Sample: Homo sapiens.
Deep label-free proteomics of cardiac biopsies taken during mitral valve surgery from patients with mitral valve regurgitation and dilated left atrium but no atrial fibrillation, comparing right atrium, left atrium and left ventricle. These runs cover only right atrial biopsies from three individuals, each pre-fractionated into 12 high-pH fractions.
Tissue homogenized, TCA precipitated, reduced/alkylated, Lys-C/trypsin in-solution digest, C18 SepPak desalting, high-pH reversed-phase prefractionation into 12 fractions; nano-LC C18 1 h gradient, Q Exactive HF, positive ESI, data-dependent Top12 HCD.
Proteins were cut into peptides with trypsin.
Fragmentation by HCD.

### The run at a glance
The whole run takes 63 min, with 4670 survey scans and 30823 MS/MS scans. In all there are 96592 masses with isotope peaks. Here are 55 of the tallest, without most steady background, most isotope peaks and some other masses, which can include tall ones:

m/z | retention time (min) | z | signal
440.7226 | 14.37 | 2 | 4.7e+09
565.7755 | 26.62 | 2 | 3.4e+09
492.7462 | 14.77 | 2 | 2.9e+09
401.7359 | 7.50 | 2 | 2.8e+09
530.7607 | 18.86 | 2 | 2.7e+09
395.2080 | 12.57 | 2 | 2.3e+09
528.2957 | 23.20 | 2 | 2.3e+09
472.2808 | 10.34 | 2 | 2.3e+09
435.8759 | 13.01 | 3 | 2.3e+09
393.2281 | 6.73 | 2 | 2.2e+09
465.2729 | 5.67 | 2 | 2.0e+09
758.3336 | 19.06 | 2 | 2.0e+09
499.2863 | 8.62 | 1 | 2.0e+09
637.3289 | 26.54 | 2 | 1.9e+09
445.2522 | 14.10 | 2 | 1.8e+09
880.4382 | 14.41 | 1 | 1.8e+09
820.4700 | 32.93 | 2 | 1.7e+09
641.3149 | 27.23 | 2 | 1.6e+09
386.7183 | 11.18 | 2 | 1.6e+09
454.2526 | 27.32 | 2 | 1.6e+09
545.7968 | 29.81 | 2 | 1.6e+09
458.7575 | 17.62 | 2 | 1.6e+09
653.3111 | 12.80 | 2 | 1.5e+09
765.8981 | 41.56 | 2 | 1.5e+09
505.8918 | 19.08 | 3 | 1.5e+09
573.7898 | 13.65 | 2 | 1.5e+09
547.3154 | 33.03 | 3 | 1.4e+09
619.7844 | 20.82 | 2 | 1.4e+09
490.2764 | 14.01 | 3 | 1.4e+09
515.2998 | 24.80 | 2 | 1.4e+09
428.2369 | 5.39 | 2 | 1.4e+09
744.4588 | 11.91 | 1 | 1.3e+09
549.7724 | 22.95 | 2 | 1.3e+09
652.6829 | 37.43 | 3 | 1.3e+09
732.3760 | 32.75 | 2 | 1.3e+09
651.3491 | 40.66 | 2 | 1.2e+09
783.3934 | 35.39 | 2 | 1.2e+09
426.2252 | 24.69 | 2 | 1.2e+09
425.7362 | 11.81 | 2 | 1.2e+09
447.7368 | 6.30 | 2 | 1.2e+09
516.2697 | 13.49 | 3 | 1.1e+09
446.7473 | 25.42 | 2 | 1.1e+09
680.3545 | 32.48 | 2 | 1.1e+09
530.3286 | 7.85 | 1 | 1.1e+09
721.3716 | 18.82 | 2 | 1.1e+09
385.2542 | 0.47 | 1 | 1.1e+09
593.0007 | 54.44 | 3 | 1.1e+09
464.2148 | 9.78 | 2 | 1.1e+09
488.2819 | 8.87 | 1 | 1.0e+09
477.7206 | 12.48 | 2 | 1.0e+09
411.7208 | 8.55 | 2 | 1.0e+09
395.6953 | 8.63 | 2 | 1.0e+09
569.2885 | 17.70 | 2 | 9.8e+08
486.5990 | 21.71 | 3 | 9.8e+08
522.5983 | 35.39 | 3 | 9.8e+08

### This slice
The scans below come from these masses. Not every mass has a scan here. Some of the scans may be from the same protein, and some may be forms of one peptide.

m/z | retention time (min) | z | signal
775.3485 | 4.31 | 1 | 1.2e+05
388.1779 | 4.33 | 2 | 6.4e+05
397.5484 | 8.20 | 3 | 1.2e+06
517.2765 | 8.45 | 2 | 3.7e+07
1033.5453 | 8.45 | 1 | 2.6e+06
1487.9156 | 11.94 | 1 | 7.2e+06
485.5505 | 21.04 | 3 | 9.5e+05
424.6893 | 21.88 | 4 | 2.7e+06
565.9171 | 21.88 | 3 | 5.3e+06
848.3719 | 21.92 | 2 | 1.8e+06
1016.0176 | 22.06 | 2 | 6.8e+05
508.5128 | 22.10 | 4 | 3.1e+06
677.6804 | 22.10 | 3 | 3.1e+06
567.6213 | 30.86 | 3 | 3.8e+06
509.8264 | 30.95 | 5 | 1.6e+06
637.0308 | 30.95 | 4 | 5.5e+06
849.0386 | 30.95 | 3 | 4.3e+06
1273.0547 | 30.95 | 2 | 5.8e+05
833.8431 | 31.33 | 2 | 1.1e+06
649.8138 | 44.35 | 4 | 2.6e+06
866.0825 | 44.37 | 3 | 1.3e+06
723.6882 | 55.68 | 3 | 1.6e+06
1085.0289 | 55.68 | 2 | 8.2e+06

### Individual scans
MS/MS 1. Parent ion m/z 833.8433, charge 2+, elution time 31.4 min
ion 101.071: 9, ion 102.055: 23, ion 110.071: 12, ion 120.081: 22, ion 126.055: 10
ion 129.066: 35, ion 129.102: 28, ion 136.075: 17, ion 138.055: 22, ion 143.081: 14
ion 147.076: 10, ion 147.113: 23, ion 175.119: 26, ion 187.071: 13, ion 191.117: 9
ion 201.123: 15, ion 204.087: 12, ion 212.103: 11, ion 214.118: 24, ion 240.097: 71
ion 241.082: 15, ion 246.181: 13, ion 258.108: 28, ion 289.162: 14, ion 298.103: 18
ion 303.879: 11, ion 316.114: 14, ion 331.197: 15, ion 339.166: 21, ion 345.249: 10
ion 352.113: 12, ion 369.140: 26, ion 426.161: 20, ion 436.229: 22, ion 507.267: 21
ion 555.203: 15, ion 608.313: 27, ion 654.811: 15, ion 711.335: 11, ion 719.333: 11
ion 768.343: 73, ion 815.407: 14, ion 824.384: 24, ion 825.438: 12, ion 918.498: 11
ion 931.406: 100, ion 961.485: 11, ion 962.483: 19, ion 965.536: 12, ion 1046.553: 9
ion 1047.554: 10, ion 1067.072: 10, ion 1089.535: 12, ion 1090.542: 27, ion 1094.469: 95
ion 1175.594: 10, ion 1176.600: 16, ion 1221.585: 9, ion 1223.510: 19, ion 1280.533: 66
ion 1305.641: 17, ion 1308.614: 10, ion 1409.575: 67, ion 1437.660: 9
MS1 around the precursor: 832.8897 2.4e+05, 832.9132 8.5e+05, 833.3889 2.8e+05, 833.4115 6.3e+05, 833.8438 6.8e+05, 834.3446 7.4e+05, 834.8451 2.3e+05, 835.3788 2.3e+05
Peaks accounted for: y1 175.119, y2 289.162, y3 436.229, y4 507.267, y5 608.313, y6 768.343, y7 931.406, y8 1094.469, y9 1223.510, y10 1280.533, y11 1409.575, b2 258.108, b2-H2O 240.097, b2-NH3 241.082, b3-H2O 369.140, b4-H2O 426.161, b5-H2O 555.203, a1 102.055, int(EG) 187.071, int(EGE-H2O) 298.103, int(EGE) 316.114, immonium Q 101.071, immonium F 120.081, immonium Y 136.075
Leading candidate: EQEGEYYC[Carbamidomethyl]TAFNR
Match confidence: 99%
Competing matches: none
Source protein: Platelet endothelial cell adhesion molecule (PECAM1, P16284)

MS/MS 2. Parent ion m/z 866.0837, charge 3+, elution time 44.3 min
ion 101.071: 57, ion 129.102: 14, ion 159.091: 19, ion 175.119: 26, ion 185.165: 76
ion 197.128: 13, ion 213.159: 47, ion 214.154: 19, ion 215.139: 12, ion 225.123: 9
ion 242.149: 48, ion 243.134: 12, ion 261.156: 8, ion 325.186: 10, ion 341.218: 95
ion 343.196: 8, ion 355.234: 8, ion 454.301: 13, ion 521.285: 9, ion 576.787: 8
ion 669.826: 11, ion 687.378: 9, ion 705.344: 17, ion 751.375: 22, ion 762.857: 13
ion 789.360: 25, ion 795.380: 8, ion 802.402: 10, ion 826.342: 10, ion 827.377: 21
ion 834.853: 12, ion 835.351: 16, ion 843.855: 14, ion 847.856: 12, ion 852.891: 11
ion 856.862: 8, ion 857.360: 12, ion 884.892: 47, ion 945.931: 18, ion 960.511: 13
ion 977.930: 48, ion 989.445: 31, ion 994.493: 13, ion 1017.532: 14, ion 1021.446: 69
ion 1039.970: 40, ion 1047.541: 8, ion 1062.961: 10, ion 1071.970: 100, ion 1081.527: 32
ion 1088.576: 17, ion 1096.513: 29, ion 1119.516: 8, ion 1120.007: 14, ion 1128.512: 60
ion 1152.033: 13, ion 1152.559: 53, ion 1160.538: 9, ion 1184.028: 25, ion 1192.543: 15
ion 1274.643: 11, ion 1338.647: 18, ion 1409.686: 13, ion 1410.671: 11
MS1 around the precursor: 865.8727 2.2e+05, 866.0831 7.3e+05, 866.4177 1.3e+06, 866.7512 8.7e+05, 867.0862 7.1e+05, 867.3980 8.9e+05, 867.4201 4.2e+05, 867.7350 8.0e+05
Peaks accounted for: y1 175.119, y4 521.285, y6 751.375, y8 994.493, y9 1081.527, y10 1152.559, y10^2 576.787, y11 1338.647, y11^2 669.826, y12 1409.686, y12^2 705.344, y13^2 762.857, y14^2 827.377, y15^2 884.892, y16^2 977.930, y17^2 1021.446, y18^2 1071.970, y19^2 1128.512, y20^2 1192.543, b2 213.159, b3 341.218, b4 454.301, y6-CH4SO 687.378, y7-CH4SO 802.402, y9-CH4SO 1017.532, y11-CH4SO 1274.643, y14-CH4SO^2 795.380, y15-CH4SO^2 852.891, y16-CH4SO^2 945.931, y17-CH4SO^2 989.445, y18-CH4SO^2 1039.970, y18-H2O^2 1062.961, y19-CH4SO^2 1096.513, y19-H2O^2 1119.516, y19-NH3^2 1120.007, y20-CH4SO^2 1160.538, y20-NH3^2 1184.028, a2 185.165, int(LT-H2O) 197.128, int(LQ-CO) 214.154, int(LT) 215.139, int(LQ) 242.149, int(QLT-H2O) 325.186, int(QLT) 343.196, int(LQL) 355.234, immonium Q 101.071, immonium W 159.091
Leading candidate: VLQLTSWDEDAWASKDTEAM[Oxidation]KR
Match confidence: 99%
Competing matches: none
Source protein: Vinculin (VCL, P18206)

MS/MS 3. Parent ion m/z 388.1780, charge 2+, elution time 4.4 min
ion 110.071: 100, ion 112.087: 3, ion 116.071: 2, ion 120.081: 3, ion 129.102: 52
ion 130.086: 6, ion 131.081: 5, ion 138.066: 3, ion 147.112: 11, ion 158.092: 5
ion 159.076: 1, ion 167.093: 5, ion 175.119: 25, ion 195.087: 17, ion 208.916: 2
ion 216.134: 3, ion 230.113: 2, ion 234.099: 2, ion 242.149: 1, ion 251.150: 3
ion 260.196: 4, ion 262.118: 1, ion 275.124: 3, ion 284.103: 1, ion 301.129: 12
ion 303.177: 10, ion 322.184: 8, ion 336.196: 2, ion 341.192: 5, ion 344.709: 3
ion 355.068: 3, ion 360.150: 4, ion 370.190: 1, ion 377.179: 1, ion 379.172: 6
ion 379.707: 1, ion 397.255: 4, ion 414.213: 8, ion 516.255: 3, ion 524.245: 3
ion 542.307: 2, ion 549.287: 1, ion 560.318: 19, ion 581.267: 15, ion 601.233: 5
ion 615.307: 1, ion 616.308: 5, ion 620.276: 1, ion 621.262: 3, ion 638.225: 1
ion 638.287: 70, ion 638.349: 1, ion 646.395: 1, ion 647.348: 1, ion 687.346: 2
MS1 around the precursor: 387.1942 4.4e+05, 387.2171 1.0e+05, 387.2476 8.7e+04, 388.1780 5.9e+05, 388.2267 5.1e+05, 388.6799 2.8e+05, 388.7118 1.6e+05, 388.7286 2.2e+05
Peaks accounted for: y1 175.119, y3 377.179, y4 524.245, y5 581.267, y6 638.287, b2 195.087, b6 601.233, y1-NH3 158.092, y3-NH3 360.150, y6-H2O 620.276, y6-NH3 621.262, b3-H2O 234.099, a2 167.093, parent-H2O^2 379.172, int(GGF) 262.118, immonium H 110.071, immonium R-NH3 112.087, immonium F 120.081
Leading candidate: HGGFSDR
Match confidence: 99%
Competing matches: none
Source protein: Integrator complex assembly factor WDR73 (WDR73, Q6P4I2)

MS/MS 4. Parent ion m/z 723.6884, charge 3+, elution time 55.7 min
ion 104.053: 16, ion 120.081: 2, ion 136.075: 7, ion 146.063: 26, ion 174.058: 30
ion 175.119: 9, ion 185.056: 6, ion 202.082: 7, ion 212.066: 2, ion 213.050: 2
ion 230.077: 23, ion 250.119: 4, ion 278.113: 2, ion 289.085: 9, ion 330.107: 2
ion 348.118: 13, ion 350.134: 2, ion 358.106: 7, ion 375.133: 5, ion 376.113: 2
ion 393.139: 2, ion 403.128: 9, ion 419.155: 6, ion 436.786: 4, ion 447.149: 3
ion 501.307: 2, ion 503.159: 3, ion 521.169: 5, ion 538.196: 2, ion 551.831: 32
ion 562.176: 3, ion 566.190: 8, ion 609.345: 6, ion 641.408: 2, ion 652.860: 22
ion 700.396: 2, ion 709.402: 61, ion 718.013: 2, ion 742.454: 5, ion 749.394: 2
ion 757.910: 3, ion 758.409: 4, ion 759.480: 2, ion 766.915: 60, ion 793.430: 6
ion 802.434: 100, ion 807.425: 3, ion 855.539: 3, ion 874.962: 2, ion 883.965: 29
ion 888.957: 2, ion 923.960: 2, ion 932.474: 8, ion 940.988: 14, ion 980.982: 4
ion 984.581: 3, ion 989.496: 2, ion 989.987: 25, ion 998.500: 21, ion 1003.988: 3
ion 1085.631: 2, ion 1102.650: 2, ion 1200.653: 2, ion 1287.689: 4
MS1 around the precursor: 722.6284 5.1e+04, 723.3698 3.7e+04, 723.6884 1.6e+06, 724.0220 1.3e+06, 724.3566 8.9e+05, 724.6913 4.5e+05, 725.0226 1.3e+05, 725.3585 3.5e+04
Peaks accounted for: y1 175.119, y6 759.480, y7^2 436.786, y8^2 501.307, y9 1102.650, y9^2 551.831, y10^2 609.345, y11^2 652.860, y12^2 709.402, y13^2 766.915, y14^2 802.434, y15^2 883.965, y16^2 940.988, y17^2 998.500, b1 174.058, b2 289.085, b3 403.128, b4 566.190, y5-NH3 641.408, y6-NH3 742.454, y7-NH3 855.539, y8-NH3 984.581, y9-NH3 1085.631, y10-NH3 1200.653, y11-NH3 1287.689, y12-H2O^2 700.396, y13-H2O^2 757.910, y13-NH3^2 758.409, y14-H2O^2 793.430, y15-H2O^2 874.962, y16-NH3^2 932.474, y17-H2O^2 989.496, y17-NH3^2 989.987, a1 146.063, a3 375.133, a4 538.196, parent-NH3^3 718.013, int(DN-CO) 202.082, int(DN) 230.077, int(NY-CO) 250.119, int(NY) 278.113, int(YAD) 350.134, int(DNY) 393.139, immonium M 104.053, immonium Y 136.075
Leading candidate: [Acetyl]-MDNYADLSDTELTTLLRR
Match confidence: 99%
Competing matches: none
Source protein: Emerin (EMD, P50402)

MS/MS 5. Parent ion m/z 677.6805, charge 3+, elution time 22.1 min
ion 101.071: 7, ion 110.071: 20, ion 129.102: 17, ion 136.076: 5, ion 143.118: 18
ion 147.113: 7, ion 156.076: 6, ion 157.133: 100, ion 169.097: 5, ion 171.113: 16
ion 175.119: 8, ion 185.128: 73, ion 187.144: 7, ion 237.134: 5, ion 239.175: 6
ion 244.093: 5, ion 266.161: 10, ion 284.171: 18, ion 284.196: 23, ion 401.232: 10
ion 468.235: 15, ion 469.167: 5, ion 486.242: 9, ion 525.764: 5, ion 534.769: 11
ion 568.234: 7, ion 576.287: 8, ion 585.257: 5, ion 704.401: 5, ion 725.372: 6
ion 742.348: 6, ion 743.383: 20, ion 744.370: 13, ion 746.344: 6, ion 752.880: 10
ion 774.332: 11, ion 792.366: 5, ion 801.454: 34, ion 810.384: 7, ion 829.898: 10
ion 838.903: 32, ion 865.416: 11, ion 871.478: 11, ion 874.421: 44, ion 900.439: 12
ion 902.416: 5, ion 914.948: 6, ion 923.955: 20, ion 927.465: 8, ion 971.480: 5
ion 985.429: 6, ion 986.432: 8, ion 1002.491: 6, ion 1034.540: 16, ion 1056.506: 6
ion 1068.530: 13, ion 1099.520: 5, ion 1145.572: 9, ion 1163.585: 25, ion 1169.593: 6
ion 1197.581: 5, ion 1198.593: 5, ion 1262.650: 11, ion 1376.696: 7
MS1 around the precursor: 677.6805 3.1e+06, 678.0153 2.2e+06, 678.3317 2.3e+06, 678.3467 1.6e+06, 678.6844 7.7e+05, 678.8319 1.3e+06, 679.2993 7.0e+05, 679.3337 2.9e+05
Peaks accounted for: y1 147.113, y2 284.171, y3 486.242, y6 743.383, y7 871.478, y8 1034.540, y9 1163.585, y10 1262.650, y11 1376.696, y12^2 752.880, y14^2 838.903, y16^2 923.955, b2 185.128, b3 284.196, y1-H2O 129.102, y2-H2O 266.161, y3-H2O 468.235, y6-H2O 725.372, y9-H2O 1145.572, y12-NH3^2 744.370, y14-H2O^2 829.898, y16-H2O^2 914.948, a2 157.133, int(VA-CO) 143.118, int(VA) 171.113, int(DQ) 244.093, immonium Q 101.071, immonium H 110.071, immonium Y 136.076
Leading candidate: AIVAGDQNVEYKGTVW[Oxidation]HK
Match confidence: 90%
Competing matches: none
Source protein: Isoform 5 of Four and a half LIM domains protein 1 (FHL1, Q13642-5) (or a close relative)

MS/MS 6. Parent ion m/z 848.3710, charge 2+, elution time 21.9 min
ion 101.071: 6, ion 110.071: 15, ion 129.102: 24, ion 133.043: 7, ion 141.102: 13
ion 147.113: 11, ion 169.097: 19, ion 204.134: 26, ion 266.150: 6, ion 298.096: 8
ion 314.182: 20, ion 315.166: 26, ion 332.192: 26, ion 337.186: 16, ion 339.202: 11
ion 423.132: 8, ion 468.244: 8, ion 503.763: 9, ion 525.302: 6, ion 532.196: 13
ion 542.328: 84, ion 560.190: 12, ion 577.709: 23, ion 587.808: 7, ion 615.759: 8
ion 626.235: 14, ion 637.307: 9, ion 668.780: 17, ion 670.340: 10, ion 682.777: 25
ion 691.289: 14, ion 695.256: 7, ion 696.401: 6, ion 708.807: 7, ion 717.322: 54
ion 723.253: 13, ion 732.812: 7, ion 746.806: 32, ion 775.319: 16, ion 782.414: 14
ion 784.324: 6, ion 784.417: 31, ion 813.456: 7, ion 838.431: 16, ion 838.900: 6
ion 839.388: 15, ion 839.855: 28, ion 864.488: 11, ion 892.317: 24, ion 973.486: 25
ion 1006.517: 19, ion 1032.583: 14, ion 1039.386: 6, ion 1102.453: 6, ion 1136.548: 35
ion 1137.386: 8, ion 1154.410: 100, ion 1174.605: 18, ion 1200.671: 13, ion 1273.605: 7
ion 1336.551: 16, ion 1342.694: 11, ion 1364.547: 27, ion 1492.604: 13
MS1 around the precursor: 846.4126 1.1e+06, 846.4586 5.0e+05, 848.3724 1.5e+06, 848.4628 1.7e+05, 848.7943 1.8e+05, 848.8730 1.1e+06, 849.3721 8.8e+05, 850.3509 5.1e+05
Peaks accounted for: y1 147.113, y2 204.134, y3 332.192, y5 542.328, y7 813.456, y8 973.486, y9 1136.548, y10 1273.605, y10^2 637.307, y11^2 717.322, b3 423.132, b4 560.190, b5 723.253, b7 1039.386, b8 1154.410, b8^2 577.709, b9^2 626.235, b10 1364.547, b10^2 682.777, b11 1492.604, b11^2 746.806, b12^2 775.319, y1-H2O 129.102, y3-H2O 314.182, y3-NH3 315.166, y5-NH3 525.302, y11-NH3^2 708.807, b8-NH3 1137.386, a4 532.196, a5 695.256, a10 1336.551, parent-NH3^2 839.855, int(C[Carbamidomethyl]H) 298.096, int(PLQ) 339.202, immonium Q 101.071, immonium H 110.071, immonium C(cam) 133.043
Leading candidate: FDC[Carbamidomethyl]HYC[Carbamidomethyl]RDPLQGK
Match confidence: 99%
Competing matches: none
Source protein: Isoform 5 of Four and a half LIM domains protein 1 (FHL1, Q13642-5) (or a close relative)

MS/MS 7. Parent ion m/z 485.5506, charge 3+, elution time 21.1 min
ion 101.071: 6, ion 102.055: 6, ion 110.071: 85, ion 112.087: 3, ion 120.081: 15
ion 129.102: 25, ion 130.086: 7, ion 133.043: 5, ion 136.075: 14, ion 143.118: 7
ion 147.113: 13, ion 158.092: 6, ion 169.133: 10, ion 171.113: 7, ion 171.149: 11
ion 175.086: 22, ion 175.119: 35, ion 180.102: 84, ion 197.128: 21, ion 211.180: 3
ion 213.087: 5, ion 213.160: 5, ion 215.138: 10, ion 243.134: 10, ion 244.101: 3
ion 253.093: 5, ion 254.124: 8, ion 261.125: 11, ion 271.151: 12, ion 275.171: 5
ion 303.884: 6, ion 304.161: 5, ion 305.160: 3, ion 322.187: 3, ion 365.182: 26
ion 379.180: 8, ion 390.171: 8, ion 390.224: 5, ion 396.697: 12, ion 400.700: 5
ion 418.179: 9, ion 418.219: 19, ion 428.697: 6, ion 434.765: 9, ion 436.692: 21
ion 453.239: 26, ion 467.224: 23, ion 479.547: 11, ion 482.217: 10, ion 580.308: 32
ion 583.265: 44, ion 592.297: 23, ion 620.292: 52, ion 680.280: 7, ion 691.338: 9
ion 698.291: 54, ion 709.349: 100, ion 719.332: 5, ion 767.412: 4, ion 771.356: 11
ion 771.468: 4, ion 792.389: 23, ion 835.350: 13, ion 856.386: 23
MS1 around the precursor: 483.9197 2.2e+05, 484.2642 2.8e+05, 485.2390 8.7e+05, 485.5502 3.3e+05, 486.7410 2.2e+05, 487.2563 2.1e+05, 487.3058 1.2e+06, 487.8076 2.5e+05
Peaks accounted for: y1 175.119, y2 322.187, y3 482.217, y4 583.265, y5 698.291, y6 835.350, y6^2 418.179, b2 271.151, b3 418.219, b4 620.292, b5^2 379.180, b6^2 436.692, y1-NH3 158.092, y2-NH3 305.160, y5-H2O 680.280, b2-NH3 254.124, a3 390.224, a4 592.297, parent-H2O^3 479.547, immonium H 110.071, immonium R-NH3 112.087, immonium F 120.081, immonium C(cam) 133.043
Leading candidate: NRFW[Oxidation]HDTC[Carbamidomethyl]FR
Match confidence: 90%
Competing matches: none
Source protein: Isoform 5 of Four and a half LIM domains protein 1 (FHL1, Q13642-5) (or a close relative)

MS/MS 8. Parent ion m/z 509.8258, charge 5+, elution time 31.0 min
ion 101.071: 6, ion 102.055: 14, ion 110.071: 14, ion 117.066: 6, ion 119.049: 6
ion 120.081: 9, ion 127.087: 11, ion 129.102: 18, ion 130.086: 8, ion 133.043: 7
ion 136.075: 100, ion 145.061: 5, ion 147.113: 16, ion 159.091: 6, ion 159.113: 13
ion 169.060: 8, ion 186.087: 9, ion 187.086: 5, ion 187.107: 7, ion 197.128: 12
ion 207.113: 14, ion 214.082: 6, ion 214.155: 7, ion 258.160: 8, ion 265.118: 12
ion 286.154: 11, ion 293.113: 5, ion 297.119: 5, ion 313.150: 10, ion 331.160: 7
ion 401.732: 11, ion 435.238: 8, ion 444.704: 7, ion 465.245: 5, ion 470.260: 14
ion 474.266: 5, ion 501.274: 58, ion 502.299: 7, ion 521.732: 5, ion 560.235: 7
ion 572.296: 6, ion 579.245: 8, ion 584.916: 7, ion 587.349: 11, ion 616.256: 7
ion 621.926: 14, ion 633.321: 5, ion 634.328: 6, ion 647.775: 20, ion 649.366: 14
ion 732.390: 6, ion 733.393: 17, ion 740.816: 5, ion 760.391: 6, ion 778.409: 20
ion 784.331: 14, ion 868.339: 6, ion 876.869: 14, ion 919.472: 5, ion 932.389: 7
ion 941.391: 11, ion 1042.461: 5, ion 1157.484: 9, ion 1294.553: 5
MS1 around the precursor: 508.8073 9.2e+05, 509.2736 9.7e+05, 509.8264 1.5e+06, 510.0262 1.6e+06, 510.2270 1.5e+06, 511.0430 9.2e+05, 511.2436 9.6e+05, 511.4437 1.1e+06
Peaks accounted for: y1 147.113, y3 435.238, y4 572.296, y7 1042.461, y7^2 521.732, y8 1157.484, y8^2 579.245, y9 1294.553, y9^2 647.775, y10^2 740.816, y11^2 784.331, y13^2 876.869, y13^3 584.916, y14^2 941.391, b2 145.061, b4 331.160, y1-H2O 129.102, y1-NH3 130.086, y14-H2O^2 932.389, b3-H2O 214.082, b4-H2O 313.150, a2 117.066, int(SV-CO) 159.113, int(GQ) 186.087, int(SV) 187.107, int(YE-CO) 265.118, int(YE) 293.113, immonium Q 101.071, immonium E 102.055, immonium H 110.071, immonium F 120.081, immonium C(cam) 133.043, immonium Y 136.075, immonium W 159.091
Leading candidate: GSSVVAYEGQSWHDYC[Carbamidomethyl]FHC[Carbamidomethyl]KK
Match confidence: 99%
Competing matches: none
Source protein: Isoform 5 of Four and a half LIM domains protein 1 (FHL1, Q13642-5) (or a close relative)

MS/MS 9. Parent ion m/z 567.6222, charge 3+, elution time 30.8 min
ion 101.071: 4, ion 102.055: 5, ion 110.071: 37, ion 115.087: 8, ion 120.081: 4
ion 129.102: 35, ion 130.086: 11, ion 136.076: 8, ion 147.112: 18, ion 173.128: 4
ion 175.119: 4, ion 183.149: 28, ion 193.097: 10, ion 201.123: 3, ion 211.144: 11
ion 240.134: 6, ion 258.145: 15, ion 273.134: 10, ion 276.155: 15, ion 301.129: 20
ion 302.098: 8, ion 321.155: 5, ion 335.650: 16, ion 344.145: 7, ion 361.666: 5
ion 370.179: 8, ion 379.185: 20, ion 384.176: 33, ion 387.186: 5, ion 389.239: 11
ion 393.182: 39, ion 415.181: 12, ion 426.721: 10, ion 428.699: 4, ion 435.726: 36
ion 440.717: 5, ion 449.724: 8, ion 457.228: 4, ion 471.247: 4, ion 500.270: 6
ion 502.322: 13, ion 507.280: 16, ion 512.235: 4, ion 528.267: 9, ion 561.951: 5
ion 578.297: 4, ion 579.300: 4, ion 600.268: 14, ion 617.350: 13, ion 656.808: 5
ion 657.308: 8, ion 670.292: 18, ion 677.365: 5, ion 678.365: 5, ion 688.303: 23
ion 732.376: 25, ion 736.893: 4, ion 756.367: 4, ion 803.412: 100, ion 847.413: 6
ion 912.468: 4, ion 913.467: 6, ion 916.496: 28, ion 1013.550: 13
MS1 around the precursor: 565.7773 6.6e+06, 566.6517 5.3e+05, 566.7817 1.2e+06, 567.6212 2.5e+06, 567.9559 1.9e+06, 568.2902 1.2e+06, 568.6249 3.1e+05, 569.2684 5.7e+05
Peaks accounted for: y1 147.112, y2 276.155, y3 389.239, y4 502.322, y5 617.350, y6 732.376, y7 803.412, y8 916.496, y9 1013.550, y9^2 507.280, y11^2 579.300, b2 301.129, b6 688.303, b7^2 393.182, b8^2 449.724, b11^2 600.268, b12^2 656.808, y1-H2O 129.102, y1-NH3 130.086, y2-H2O 258.145, b6-H2O 670.292, b6-H2O^2 335.650, b7-H2O^2 384.176, b8-H2O^2 440.717, a2 273.134, int(PI-CO) 183.149, int(PI) 211.144, int(ADD) 302.098, int(DDL) 344.145, int(IADD) 415.181, int(DDLL) 457.228, int(DLLE) 471.247, int(PIADD) 512.235, immonium E 102.055, immonium H 110.071, immonium Y 136.076
Leading candidate: HYKDGSPIADDLLEK
Match confidence: 99%
Competing matches: none
Source protein: Neurolysin, mitochondrial (NLN, Q9BYT8)

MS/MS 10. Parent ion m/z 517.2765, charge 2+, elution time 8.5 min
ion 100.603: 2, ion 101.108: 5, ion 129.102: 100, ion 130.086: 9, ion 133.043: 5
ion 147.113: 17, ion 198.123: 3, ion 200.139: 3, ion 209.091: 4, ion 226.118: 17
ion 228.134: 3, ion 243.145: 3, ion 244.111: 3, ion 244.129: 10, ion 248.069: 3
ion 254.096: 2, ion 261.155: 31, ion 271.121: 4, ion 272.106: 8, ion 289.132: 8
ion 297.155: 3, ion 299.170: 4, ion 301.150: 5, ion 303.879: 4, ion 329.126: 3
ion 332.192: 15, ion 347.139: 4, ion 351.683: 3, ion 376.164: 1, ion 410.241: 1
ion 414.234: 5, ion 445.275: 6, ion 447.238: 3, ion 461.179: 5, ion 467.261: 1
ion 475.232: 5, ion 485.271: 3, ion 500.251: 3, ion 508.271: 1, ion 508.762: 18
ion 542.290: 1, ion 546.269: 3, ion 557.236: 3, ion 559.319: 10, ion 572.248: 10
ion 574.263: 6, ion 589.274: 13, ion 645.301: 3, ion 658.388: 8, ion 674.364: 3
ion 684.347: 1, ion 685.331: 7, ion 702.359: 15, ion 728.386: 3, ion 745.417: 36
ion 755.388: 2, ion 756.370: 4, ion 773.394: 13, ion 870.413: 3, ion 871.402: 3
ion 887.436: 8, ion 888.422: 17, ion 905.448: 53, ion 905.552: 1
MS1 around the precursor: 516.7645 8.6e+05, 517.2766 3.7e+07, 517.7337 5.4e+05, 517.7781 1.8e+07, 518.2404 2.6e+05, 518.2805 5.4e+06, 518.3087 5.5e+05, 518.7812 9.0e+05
Peaks accounted for: y1 147.113, y2 261.155, y3 332.192, y4 445.275, y5 559.319, y6 658.388, y7 745.417, y8 905.448, b2 289.132, b3 376.164, b4 475.232, b5 589.274, b6 702.359, b6^2 351.683, b7 773.394, b8 887.436, y1-H2O 129.102, y1-NH3 130.086, y2-H2O 243.145, y2-NH3 244.129, y5-NH3 542.290, y7-NH3 728.386, y8-NH3 888.422, b2-H2O 271.121, b2-NH3 272.106, b5-NH3 572.248, b6-H2O 684.347, b6-NH3 685.331, b7-H2O 755.388, b7-NH3 756.370, b8-NH3 870.413, a1 101.108, a4 447.238, a6 674.364, parent-H2O^2 508.271, parent-NH3^2 508.762, int(NL-CO) 200.139, int(NL) 228.134, int(C[Carbamidomethyl]S) 248.069, int(NLA) 299.170, int(SVN) 301.150, int(C[Carbamidomethyl]SV-H2O) 329.126, int(C[Carbamidomethyl]SV) 347.139, int(SVNL) 414.234, int(C[Carbamidomethyl]SVN) 461.179, immonium C(cam) 133.043
Leading candidate: KC[Carbamidomethyl]SVNLANK
Match confidence: 99%
Competing matches: none
Source protein: Isoform 5 of Four and a half LIM domains protein 1 (FHL1, Q13642-5) (or a close relative)

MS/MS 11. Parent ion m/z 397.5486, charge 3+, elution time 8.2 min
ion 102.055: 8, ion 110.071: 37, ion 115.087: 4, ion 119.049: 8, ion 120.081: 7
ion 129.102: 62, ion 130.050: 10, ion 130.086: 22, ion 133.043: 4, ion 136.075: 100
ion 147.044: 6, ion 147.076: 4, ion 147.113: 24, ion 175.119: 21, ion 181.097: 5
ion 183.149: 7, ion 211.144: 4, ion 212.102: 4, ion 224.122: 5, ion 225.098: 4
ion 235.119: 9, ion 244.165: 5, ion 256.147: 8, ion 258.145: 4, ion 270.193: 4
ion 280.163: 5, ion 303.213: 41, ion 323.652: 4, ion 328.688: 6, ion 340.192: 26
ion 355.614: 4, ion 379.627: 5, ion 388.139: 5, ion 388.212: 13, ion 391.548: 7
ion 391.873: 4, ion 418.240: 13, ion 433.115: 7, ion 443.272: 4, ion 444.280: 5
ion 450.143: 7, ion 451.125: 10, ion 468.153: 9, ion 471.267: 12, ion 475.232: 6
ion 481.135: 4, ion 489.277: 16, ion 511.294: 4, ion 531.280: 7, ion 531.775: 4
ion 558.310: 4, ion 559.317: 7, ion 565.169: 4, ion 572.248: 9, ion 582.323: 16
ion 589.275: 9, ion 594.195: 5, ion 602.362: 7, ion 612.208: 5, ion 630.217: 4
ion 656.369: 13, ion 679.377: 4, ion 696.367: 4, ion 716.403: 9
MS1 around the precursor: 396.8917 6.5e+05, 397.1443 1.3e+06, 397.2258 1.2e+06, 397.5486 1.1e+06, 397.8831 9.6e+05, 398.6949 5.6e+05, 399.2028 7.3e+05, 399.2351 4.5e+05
Compared with scan 10, the neutral mass is about 157.09 Da heavier. Recurring here: scan 10's b4 and b5. Moved by the same mass: that scan's y2 to 418.240 (y3 here), y3 to 489.277 (y4 here), y4 to 602.362 (y5 here), y5 to 716.403 (y6 here).
Peaks accounted for: y1 175.119, y2 303.213, y3 418.240, y4 489.277, y5 602.362, y6 716.403, y9^2 531.775, b4 475.232, b5 589.275, y4-H2O 471.267, b5-NH3 572.248, parent-H2O^3 391.548, parent-NH3^3 391.873, immonium C(cam) 133.043
Leading candidate: KC[Carbamidomethyl]SVNLAN[Deamidated]KR
Match confidence: 99%
Competing matches: none
Source protein: Isoform 5 of Four and a half LIM domains protein 1 (FHL1, Q13642-5) (or a close relative)

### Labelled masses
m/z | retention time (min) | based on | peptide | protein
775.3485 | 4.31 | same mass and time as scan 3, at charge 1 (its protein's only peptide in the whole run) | HGGFSDR | WDR73 (rests on one peptide)
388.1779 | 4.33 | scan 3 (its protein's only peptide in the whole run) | HGGFSDR | WDR73 (rests on one peptide)
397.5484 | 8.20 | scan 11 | KC[Carbamidomethyl]SVNLAN[Deamidated]KR | FHL1 (or a close relative)
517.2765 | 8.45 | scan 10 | KC[Carbamidomethyl]SVNLANK | FHL1 (or a close relative)
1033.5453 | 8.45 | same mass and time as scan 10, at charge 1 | KC[Carbamidomethyl]SVNLANK | FHL1 (or a close relative)
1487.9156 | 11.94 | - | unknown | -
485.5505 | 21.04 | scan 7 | NRFW[Oxidation]HDTC[Carbamidomethyl]FR | FHL1 (or a close relative)
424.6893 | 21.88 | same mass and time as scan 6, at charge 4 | FDC[Carbamidomethyl]HYC[Carbamidomethyl]RDPLQGK | FHL1 (or a close relative)
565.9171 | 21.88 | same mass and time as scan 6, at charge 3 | FDC[Carbamidomethyl]HYC[Carbamidomethyl]RDPLQGK | FHL1 (or a close relative)
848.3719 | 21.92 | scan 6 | FDC[Carbamidomethyl]HYC[Carbamidomethyl]RDPLQGK | FHL1 (or a close relative)
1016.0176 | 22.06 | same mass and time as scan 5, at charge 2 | AIVAGDQNVEYKGTVW[Oxidation]HK | FHL1 (or a close relative)
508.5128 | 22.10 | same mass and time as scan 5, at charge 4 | AIVAGDQNVEYKGTVW[Oxidation]HK | FHL1 (or a close relative)
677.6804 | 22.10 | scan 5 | AIVAGDQNVEYKGTVW[Oxidation]HK | FHL1 (or a close relative)
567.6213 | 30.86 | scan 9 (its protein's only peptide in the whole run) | HYKDGSPIADDLLEK | NLN (rests on one peptide)
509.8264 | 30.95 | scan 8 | GSSVVAYEGQSWHDYC[Carbamidomethyl]FHC[Carbamidomethyl]KK | FHL1 (or a close relative)
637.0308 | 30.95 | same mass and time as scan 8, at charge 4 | GSSVVAYEGQSWHDYC[Carbamidomethyl]FHC[Carbamidomethyl]KK | FHL1 (or a close relative)
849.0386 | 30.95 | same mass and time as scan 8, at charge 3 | GSSVVAYEGQSWHDYC[Carbamidomethyl]FHC[Carbamidomethyl]KK | FHL1 (or a close relative)
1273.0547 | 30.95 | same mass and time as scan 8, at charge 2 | GSSVVAYEGQSWHDYC[Carbamidomethyl]FHC[Carbamidomethyl]KK | FHL1 (or a close relative)
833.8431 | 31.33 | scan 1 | EQEGEYYC[Carbamidomethyl]TAFNR | PECAM1
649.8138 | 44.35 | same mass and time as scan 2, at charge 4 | VLQLTSWDEDAWASKDTEAM[Oxidation]KR | VCL
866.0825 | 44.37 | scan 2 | VLQLTSWDEDAWASKDTEAM[Oxidation]KR | VCL
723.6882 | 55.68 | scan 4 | [Acetyl]-MDNYADLSDTELTTLLRR | EMD
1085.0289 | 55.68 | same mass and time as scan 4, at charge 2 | [Acetyl]-MDNYADLSDTELTTLLRR | EMD

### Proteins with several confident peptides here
- Scans 5, 6, 7, 8, 10 and 11: 6 peptides of Isoform 5 of Four and a half LIM domains protein 1 (FHL1, Q13642-5). These scans cover residues 21-33, 74-83, 123-140 and 250-279 of its 296 residues. Each could also come from a close relative.